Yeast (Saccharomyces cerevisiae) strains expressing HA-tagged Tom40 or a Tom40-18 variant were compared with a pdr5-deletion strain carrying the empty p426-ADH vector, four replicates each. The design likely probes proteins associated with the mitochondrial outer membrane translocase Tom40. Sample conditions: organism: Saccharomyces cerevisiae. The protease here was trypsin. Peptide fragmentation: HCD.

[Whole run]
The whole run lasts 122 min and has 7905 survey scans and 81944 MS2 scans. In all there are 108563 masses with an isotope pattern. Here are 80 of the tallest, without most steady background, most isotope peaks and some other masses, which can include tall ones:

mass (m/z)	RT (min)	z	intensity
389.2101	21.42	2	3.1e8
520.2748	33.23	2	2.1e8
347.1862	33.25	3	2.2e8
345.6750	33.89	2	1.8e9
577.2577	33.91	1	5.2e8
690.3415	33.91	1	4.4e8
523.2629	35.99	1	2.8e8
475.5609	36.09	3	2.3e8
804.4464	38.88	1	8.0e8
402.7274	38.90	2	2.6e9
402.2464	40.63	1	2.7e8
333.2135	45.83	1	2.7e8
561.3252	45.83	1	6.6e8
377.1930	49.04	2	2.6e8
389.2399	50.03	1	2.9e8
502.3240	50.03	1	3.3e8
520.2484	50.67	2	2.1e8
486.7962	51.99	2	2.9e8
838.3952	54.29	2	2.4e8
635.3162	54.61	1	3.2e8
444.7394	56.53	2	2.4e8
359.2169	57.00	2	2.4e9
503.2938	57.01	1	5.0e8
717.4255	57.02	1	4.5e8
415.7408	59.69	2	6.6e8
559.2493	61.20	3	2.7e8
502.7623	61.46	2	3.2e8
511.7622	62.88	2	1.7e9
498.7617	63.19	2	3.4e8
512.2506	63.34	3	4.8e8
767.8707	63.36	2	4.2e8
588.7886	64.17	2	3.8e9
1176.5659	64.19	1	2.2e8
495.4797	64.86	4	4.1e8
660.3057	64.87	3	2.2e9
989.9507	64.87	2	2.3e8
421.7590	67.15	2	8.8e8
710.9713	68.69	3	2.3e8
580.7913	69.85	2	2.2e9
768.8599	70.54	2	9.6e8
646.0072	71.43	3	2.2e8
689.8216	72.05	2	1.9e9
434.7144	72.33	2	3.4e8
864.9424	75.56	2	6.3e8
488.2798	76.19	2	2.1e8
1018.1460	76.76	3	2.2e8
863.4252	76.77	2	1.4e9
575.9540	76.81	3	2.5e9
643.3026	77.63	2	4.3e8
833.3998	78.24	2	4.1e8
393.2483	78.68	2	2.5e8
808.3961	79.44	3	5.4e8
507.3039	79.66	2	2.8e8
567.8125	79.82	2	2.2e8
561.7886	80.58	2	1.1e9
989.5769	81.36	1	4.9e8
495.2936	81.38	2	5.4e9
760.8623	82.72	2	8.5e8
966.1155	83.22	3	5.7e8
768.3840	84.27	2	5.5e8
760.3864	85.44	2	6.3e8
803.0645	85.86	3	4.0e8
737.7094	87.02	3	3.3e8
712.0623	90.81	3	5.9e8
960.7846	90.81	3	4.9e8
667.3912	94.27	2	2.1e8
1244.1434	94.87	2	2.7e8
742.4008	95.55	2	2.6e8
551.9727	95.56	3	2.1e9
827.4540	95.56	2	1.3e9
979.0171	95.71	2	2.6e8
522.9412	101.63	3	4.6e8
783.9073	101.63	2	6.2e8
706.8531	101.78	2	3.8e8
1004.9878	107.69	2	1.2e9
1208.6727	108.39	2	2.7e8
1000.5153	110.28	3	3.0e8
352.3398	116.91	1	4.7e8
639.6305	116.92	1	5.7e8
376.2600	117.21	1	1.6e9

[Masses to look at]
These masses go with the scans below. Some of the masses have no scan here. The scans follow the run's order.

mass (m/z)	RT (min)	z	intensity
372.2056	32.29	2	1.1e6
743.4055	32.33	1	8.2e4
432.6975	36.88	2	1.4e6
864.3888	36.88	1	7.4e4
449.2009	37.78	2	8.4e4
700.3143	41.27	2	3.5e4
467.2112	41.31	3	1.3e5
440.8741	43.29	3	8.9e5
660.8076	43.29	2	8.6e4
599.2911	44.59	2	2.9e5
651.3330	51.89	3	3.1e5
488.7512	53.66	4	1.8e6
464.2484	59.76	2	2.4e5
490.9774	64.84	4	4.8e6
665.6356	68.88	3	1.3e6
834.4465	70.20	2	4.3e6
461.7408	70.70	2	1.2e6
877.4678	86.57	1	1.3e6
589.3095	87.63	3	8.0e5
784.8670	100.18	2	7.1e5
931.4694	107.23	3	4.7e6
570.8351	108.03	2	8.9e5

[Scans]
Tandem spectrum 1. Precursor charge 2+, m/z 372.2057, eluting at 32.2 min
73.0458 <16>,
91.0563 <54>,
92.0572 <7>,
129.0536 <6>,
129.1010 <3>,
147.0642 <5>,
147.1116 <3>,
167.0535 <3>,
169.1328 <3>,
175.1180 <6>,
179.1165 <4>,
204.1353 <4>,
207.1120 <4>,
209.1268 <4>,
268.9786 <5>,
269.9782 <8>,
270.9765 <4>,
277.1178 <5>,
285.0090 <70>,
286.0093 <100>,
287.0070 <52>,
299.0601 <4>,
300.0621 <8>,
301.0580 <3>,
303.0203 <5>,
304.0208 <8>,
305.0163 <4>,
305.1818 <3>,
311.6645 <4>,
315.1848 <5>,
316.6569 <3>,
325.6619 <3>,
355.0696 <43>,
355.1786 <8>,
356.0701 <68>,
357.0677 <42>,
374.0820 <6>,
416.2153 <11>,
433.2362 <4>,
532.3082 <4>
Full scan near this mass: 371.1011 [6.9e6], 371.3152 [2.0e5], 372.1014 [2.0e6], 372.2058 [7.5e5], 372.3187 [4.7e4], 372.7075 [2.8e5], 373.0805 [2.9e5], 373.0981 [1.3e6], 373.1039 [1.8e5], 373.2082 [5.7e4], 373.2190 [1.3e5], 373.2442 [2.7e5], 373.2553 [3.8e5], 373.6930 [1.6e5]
Best hit: NPVQTGK (strong)
Assignments: 416.22 -> y4-17; 315.18 -> y6(2+); 433.24 -> y4; 532.31 -> y5; 204.14 -> y2; 147.11 -> y1; 129.10 -> y1-18; 305.18 -> y3

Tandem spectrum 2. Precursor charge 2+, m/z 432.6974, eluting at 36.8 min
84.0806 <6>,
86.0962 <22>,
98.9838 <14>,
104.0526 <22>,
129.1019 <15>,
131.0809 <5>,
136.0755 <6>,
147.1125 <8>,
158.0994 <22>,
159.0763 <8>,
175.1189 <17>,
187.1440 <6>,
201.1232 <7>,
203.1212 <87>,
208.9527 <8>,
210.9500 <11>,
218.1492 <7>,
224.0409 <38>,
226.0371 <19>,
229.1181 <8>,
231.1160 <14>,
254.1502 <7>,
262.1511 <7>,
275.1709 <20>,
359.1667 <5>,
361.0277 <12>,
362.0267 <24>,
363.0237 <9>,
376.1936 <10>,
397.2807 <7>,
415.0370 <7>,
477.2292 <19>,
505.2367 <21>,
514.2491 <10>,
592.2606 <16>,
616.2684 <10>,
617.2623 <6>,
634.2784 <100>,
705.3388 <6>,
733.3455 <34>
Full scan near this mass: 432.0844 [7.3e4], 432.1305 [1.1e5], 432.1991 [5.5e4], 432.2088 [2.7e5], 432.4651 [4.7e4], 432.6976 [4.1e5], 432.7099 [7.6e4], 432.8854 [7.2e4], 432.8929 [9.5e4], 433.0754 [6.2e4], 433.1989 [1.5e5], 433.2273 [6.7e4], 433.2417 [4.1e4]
Best hit: MVEENSR (very strong)
Assignments: 634.28 -> y5; 203.12 -> a2; 733.35 -> y6; 104.05 -> M immonium; 505.24 -> y4; 175.12 -> y1; 231.12 -> b2; 376.19 -> y3; 616.27 -> y5-18; 229.12 -> int(VE); 201.12 -> int(VE-28); 262.15 -> y2; 359.17 -> y3-17

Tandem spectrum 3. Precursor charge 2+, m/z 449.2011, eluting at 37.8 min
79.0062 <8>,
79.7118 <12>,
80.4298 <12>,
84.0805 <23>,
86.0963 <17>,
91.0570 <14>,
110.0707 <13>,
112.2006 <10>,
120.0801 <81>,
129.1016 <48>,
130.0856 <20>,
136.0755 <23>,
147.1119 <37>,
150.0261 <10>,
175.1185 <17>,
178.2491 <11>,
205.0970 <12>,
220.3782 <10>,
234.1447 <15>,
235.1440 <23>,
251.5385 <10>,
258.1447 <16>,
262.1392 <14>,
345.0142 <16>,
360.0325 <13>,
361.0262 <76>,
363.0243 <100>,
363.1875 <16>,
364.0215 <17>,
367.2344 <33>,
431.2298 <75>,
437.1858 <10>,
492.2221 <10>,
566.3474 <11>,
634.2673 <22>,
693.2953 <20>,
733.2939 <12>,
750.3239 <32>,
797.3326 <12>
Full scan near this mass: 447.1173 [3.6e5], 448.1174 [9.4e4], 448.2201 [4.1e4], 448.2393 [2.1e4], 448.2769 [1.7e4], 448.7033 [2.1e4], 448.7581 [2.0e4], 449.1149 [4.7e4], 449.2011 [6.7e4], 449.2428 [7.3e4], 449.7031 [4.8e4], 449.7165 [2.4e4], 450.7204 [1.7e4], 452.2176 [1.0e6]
Best hit: FGNSESEK (very strong)
Assignments: 120.08 -> F immonium; 129.10 -> y1-18; 147.11 -> y1; 750.32 -> y7; 84.08 -> K-17 immonium; 130.09 -> y1-17; 693.30 -> y6; 363.19 -> y3; 258.14 -> y2-18; 205.10 -> b2; 733.29 -> y7-17; 492.22 -> y4

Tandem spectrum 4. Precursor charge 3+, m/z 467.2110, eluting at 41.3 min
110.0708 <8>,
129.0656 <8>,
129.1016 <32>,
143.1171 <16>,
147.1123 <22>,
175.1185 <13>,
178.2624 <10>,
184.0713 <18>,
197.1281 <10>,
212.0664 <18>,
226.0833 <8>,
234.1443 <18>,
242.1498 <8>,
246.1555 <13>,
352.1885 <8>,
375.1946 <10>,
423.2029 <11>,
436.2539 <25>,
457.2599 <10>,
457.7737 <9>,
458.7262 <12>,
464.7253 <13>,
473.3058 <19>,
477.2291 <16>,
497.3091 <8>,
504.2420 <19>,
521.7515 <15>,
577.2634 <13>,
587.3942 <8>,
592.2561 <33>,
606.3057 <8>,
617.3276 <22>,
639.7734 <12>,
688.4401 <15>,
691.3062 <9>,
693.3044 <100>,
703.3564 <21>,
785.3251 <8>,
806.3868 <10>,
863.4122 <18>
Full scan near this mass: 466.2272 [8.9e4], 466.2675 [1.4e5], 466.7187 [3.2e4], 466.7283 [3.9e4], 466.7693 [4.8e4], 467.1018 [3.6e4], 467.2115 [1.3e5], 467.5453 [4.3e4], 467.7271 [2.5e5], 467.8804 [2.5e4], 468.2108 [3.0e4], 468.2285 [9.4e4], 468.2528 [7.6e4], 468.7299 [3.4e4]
Best hit: NNENSSHLEEAR (very strong)
Assignments: 617.33 -> y5; 504.24 -> y4; 212.07 -> b2-17; 521.75 -> y9(2+); 577.26 -> y10-18(2+); 464.73 -> y8(2+); 246.16 -> y2; 175.12 -> y1; 375.19 -> y3; 110.07 -> H immonium

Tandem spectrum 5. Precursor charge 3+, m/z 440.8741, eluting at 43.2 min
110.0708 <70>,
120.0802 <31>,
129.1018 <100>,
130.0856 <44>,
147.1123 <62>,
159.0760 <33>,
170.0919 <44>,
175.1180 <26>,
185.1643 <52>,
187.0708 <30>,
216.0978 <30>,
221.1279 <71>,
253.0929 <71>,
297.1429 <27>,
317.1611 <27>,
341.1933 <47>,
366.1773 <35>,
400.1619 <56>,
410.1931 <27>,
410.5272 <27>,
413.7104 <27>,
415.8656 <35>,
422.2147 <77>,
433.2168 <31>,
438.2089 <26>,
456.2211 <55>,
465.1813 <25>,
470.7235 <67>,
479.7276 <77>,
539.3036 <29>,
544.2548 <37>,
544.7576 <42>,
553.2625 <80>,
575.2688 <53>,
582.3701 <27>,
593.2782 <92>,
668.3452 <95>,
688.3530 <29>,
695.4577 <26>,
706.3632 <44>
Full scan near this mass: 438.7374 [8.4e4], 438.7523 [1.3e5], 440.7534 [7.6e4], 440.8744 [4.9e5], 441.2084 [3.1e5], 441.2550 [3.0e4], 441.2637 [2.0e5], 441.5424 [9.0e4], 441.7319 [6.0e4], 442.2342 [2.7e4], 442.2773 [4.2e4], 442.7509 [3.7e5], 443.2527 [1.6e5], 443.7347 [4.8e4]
Best hit: GGTFDHIHDGHK (very strong)
Assignments: 129.10 -> y1-18; 593.28 -> y5; 553.26 -> y9(2+); 479.73 -> y8(2+); 422.21 -> y7(2+); 253.09 -> int(DH); 110.07 -> H immonium; 470.72 -> y8-18(2+); 147.11 -> y1; 400.16 -> int(FDH); 456.22 -> y4; 575.27 -> y5-18; 341.19 -> y3; 130.09 -> y1-17; 706.36 -> y6; 544.76 -> y9-18(2+) iso1; 544.25 -> y9-18(2+); 366.18 -> int(DHI); 159.08 -> int(GT); 120.08 -> F immonium; 216.10 -> b3; 688.35 -> y6-18; 297.14 -> y5(2+); 438.21 -> y4-18

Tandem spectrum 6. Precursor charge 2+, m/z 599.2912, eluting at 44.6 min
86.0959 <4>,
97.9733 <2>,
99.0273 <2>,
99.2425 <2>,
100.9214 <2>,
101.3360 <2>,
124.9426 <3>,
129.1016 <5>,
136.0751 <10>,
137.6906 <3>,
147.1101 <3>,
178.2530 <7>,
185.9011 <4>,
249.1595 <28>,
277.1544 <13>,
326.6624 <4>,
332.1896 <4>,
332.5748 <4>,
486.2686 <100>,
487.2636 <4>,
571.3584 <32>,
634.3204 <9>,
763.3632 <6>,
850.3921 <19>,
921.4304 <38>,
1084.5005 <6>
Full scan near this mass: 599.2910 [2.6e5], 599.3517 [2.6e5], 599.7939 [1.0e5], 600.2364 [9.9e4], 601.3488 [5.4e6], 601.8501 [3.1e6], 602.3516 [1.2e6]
Best hit: LYASETSNGQK (very strong)
Assignments: 921.43 -> y9; 249.16 -> a2; 850.39 -> y8; 277.15 -> b2; 136.08 -> Y immonium; 634.32 -> y6; 763.36 -> y7; 1084.50 -> y10; 129.10 -> y1-18; 332.19 -> y3; 86.10 -> L/I immonium; 147.11 -> y1

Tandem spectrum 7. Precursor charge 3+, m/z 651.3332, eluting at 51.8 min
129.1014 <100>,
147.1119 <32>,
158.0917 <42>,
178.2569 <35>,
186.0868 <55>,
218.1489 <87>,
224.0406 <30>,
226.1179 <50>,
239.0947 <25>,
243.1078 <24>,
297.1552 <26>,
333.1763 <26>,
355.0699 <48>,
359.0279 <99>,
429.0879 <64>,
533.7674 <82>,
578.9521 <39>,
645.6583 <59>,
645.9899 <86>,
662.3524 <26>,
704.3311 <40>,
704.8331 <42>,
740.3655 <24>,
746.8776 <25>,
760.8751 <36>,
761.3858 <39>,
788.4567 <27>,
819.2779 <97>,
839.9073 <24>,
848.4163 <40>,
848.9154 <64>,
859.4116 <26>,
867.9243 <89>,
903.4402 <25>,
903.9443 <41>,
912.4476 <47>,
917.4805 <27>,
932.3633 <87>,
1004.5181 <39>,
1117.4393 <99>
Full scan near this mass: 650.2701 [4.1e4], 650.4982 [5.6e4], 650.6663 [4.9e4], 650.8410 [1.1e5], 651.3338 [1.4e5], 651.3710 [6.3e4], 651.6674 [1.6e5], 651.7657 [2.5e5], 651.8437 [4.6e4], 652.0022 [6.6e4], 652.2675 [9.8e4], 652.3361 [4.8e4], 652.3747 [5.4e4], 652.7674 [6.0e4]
Best hit: KQEQDQIRN(deam)EHIVDAK (strong) / KQEQDQ(deam)IRNEHIVDAK (very weak)
Positional isomers that this scan does not fully resolve.
Assignments for the first candidate: 129.10 -> y1-18; 867.92 -> b14(2+); 218.15 -> y2; 645.99 -> p-17(3+) iso1; 848.92 -> y14(2+) iso1; 645.66 -> p-17(3+); 912.45 -> y15(2+); 704.83 -> b11(2+) iso1; 903.94 -> b15(2+) iso1; 704.33 -> b11(2+); 848.42 -> y14(2+); 760.88 -> b12(2+); 147.11 -> y1; 662.35 -> y11(2+); 333.18 -> y3; 859.41 -> b14-17(2+); 903.44 -> b15(2+); 839.91 -> y14-17(2+)

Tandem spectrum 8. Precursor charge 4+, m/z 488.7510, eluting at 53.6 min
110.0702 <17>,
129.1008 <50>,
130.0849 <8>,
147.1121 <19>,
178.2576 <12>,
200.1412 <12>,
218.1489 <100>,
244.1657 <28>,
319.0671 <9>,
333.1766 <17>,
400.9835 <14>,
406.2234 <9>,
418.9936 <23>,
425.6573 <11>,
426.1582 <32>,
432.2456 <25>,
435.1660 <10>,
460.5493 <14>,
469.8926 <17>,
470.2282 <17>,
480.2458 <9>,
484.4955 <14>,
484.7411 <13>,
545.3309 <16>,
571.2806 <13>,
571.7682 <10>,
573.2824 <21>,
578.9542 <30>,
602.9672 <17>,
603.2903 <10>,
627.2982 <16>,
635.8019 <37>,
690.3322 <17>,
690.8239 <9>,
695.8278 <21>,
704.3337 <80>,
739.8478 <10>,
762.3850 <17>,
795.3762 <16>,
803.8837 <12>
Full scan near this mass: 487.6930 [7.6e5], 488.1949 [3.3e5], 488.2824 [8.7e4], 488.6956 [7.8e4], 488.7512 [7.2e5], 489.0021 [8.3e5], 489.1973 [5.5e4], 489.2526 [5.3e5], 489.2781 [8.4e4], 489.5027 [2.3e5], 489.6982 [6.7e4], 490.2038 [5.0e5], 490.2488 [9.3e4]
Same neutral mass as scan 7, in a different charge state, but 2 min later. The peaks in common include scan 7's b11(2+), y1, y2 and y3.
Best hit: KQEQDQIRN(deam)EHIVDAK (weak) / KQ(deam)EQDQIRNEHIVDAK (very weak) / KQEQ(deam)DQIRNEHIVDAK (very weak) / KQEQDQ(deam)IRNEHIVDAK (very weak)
Positional isomers that this scan does not fully resolve.
Assignments for the first candidate: 218.15 -> y2; 704.33 -> b11(2+); 129.10 -> y1-18; 635.80 -> b10(2+); 578.95 -> b14(3+); 432.25 -> y4; 695.83 -> b11-17(2+); 147.11 -> y1; 110.07 -> H immonium; 333.18 -> y3; 470.23 -> b11(3+) iso1; 469.89 -> b11(3+); 627.30 -> b10-17(2+); 545.33 -> y5; 484.50 -> p-17(4+); 571.28 -> b9(2+); 200.14 -> y2-18; 480.25 -> y12(3+); 406.22 -> y7(2+); 130.08 -> y1-17

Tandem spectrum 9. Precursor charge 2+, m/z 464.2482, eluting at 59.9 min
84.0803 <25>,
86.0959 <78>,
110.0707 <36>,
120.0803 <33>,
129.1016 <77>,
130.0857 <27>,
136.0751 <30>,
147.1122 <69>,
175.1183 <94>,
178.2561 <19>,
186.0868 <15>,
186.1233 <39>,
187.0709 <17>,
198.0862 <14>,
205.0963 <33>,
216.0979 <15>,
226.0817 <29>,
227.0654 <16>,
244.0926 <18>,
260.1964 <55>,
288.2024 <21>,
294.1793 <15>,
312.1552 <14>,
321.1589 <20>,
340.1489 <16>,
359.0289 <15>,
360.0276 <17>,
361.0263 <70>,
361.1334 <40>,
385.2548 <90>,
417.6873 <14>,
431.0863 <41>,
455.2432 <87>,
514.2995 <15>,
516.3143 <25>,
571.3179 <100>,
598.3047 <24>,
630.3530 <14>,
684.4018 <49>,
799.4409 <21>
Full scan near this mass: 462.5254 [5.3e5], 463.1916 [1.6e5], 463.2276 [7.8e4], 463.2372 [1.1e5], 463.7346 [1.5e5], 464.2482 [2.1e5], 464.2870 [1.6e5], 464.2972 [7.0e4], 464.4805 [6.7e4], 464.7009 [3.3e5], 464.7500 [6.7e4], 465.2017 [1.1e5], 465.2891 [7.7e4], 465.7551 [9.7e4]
Best hit: QDIGEPIR (very strong)
Assignments: 571.32 -> y5; 175.12 -> y1; 385.25 -> y3; 455.24 -> p-18(2+); 86.10 -> L/I immonium; 684.40 -> y6; 226.08 -> b2-18; 288.20 -> y2; 244.09 -> b2; 187.07 -> int(GE); 227.07 -> b2-17; 340.15 -> b3-17; 514.30 -> y4; 216.10 -> a2

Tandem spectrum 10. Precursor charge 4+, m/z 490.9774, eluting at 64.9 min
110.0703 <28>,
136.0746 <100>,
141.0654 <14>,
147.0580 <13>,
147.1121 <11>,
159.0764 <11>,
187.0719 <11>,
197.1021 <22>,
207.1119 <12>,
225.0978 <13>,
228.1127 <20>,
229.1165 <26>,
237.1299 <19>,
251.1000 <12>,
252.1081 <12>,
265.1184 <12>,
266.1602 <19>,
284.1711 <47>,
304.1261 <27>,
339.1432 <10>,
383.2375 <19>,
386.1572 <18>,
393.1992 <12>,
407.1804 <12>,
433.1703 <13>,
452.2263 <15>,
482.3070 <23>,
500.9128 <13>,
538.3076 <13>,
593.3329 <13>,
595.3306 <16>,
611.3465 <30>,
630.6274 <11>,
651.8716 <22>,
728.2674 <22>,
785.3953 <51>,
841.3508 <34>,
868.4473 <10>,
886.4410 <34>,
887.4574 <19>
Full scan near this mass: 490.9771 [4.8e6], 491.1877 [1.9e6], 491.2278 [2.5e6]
Best hit: no confident match

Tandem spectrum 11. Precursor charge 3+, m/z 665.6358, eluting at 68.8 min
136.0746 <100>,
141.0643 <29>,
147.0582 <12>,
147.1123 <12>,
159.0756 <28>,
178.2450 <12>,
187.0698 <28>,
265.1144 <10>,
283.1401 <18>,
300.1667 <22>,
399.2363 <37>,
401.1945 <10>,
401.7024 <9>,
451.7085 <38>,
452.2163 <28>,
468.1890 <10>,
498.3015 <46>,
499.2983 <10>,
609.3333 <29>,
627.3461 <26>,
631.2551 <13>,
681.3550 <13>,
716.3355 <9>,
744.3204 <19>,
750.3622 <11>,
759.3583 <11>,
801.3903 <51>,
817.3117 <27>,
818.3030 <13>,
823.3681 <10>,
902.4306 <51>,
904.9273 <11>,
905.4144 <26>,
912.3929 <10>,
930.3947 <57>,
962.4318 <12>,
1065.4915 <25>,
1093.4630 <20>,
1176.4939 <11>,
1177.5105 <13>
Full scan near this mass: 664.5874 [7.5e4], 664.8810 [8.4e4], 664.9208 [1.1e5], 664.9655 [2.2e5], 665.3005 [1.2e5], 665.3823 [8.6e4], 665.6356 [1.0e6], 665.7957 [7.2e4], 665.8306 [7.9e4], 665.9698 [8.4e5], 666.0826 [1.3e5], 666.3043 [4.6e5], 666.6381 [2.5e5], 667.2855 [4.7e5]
Best hit: ADYESHNLYTC[+71.0371]EVVH[+15.9949]K (weak)
Assignments: 136.07 -> Y immonium; 930.39 -> b8; 902.43 -> y7; 801.39 -> y6; 498.30 -> y4; 399.24 -> y3; 609.33 -> y5-18; 187.07 -> b2; 159.08 -> a2; 817.31 -> b7; 627.35 -> y5; 1065.49 -> y8; 300.17 -> y2; 1093.46 -> b9; 283.14 -> y2-17; 962.43 -> y15(2+); 147.11 -> y1; 1176.49 -> b10-18; 750.36 -> y12-17(2+); 904.93 -> y14(2+); 912.39 -> b8-18; 401.19 -> y6(2+)

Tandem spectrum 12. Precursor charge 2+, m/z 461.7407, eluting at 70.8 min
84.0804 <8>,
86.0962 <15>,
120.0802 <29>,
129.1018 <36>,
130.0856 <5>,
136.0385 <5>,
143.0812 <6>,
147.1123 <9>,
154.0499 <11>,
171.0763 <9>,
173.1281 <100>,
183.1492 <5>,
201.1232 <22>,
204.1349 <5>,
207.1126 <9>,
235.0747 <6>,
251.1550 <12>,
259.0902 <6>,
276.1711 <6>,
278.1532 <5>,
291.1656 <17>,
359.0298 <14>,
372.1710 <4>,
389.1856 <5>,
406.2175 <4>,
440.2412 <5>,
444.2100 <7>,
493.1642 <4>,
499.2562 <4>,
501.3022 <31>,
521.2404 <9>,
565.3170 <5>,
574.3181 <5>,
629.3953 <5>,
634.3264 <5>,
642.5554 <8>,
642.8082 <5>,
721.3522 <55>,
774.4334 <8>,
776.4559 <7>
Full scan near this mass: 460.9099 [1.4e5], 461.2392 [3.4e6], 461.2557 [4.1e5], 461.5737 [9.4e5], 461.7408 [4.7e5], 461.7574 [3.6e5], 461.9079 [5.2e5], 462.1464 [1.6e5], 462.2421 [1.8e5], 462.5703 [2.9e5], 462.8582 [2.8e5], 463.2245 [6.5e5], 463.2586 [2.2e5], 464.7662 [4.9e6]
Best hit: none found

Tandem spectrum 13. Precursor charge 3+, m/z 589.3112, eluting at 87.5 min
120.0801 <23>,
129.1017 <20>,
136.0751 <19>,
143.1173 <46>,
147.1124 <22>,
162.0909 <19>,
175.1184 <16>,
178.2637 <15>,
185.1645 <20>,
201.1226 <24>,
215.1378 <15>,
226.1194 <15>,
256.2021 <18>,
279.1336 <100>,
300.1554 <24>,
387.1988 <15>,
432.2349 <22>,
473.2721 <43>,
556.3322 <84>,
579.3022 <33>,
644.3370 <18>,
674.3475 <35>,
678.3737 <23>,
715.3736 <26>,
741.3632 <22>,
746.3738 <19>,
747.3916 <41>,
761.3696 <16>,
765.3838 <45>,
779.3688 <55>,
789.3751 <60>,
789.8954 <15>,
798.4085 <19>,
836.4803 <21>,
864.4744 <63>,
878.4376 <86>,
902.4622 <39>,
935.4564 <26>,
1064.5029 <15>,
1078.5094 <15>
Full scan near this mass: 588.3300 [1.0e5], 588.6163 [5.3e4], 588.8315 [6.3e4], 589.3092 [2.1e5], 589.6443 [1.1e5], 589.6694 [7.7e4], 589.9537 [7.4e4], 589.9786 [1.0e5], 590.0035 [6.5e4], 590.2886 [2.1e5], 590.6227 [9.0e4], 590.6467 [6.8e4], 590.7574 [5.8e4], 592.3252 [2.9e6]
Best hit: RFQFVSVLDSNPQTK (very strong)
Assignments: 864.47 -> b7; 789.38 -> y7; 473.27 -> y4; 747.39 -> b6-18; 902.46 -> y8; 674.35 -> y6; 579.30 -> b4; 678.37 -> b5; 120.08 -> F immonium; 432.23 -> b3; 147.11 -> y1; 836.48 -> a7; 129.10 -> y1-18

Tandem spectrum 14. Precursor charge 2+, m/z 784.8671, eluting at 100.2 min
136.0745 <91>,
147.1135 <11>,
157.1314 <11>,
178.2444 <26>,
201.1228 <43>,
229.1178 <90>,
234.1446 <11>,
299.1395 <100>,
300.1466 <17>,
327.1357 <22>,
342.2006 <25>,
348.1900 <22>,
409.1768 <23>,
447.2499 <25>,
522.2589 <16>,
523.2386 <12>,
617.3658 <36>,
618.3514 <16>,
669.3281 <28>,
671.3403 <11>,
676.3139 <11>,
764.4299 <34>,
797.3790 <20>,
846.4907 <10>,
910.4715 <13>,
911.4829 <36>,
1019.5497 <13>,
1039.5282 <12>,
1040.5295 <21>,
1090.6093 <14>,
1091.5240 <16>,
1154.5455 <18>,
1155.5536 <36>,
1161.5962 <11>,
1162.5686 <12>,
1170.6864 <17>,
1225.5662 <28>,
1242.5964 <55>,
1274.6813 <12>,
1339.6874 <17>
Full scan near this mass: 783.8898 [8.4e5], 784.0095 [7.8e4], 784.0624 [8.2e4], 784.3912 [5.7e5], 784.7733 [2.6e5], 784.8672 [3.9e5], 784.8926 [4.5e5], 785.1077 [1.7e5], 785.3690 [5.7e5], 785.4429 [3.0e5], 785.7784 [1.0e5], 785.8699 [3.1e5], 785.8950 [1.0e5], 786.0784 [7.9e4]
Best hit: YYSDEFFGLVNSK (very strong)
Assignments: 299.14 -> a2; 136.07 -> Y immonium; 1242.60 -> y11; 1155.55 -> y10; 617.37 -> y6; 911.48 -> y8; 764.43 -> y7; 1225.57 -> y11-17; 447.25 -> y4; 348.19 -> y3; 327.14 -> b2; 1040.53 -> y9; 234.14 -> y2; 147.11 -> y1
Likely co-fragmented peptide: VELADELQFIM(ox)DK, 2+, precursor 783.89. Ions: 229.12 -> b2; 342.20 -> b3; 409.18 -> y3; 522.26 -> y4; 669.33 -> y5; 910.47 -> y7; 1154.55 -> y9

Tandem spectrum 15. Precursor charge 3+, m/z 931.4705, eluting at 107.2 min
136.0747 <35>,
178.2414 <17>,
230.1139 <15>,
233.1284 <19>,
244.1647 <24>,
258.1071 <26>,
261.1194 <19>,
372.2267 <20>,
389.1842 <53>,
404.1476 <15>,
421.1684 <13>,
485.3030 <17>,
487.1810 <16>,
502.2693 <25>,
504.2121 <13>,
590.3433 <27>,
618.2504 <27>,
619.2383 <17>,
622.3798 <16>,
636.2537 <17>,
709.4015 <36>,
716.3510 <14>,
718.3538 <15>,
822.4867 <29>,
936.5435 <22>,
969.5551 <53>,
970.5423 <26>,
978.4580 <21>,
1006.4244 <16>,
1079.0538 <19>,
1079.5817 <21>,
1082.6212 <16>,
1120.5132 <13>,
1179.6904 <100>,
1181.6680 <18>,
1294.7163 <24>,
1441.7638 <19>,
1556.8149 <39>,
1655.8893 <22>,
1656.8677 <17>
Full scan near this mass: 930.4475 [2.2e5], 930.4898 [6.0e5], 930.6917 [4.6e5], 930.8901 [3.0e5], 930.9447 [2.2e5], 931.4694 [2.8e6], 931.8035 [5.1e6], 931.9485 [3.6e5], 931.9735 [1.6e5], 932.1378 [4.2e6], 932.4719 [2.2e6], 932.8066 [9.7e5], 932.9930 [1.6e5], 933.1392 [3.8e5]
Best hit: QEYTNPYQLVDFDPLFISHLGAPK (very strong)
Assignments: 1179.69 -> y11; 969.56 -> y9; 1556.81 -> y14; 709.40 -> y7; 136.07 -> Y immonium; 822.49 -> y8; 618.25 -> b5-18; 590.34 -> y11(2+); 258.11 -> b2; 244.16 -> y2; 1294.72 -> y12; 1655.89 -> y15; 372.23 -> y4; 1441.76 -> y13; 1079.05 -> y19(2+); 636.25 -> b5; 619.24 -> b5-17; 485.30 -> y5; 1006.42 -> b8-18; 1082.62 -> y10; 230.11 -> a2; 404.15 -> b3-17; 504.21 -> b4-18; 1120.51 -> b9-17; 421.17 -> b3

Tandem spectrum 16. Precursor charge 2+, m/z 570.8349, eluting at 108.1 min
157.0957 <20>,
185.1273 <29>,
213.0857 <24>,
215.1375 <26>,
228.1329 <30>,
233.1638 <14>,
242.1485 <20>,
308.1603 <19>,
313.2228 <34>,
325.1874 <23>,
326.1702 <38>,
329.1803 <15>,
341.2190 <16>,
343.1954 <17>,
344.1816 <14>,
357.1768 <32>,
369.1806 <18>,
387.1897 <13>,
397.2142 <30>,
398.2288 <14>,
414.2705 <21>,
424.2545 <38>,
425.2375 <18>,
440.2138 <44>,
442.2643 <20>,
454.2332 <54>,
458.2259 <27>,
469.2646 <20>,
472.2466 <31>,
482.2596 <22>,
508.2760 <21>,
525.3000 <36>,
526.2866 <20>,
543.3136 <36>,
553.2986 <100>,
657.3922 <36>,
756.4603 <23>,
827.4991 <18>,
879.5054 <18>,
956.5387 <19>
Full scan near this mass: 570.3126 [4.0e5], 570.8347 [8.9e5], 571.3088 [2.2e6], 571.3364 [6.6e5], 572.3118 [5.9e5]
Best hit: LAEAVAATLGPK (strong)
Assignments: 657.39 -> y7; 185.13 -> b2; 756.46 -> y8; 414.27 -> y4; 956.54 -> y10; 827.50 -> y9

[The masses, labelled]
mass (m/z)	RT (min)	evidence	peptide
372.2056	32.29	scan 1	NPVQTGK
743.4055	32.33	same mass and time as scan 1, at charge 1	NPVQTGK
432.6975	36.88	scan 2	MVEENSR
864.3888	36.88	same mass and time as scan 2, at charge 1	MVEENSR
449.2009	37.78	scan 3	FGNSESEK
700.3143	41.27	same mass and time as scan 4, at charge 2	NNENSSHLEEAR
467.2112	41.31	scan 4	NNENSSHLEEAR
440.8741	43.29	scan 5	GGTFDHIHDGHK
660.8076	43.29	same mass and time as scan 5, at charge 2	GGTFDHIHDGHK
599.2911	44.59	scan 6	LYASETSNGQK
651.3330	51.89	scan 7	KQEQDQIRN(deam)EHIVDAK (site uncertain)
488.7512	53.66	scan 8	KQEQDQIRN(deam)EHIVDAK (site uncertain)
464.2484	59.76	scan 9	QDIGEPIR
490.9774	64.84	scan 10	unassigned
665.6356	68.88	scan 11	ADYESHNLYTC[+71.0371]EVVH[+15.9949]K (only a guess)
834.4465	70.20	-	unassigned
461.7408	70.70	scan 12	unassigned
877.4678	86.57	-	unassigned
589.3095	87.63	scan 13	RFQFVSVLDSNPQTK
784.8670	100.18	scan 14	YYSDEFFGLVNSK
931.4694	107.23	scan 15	QEYTNPYQLVDFDPLFISHLGAPK
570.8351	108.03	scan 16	LAEAVAATLGPK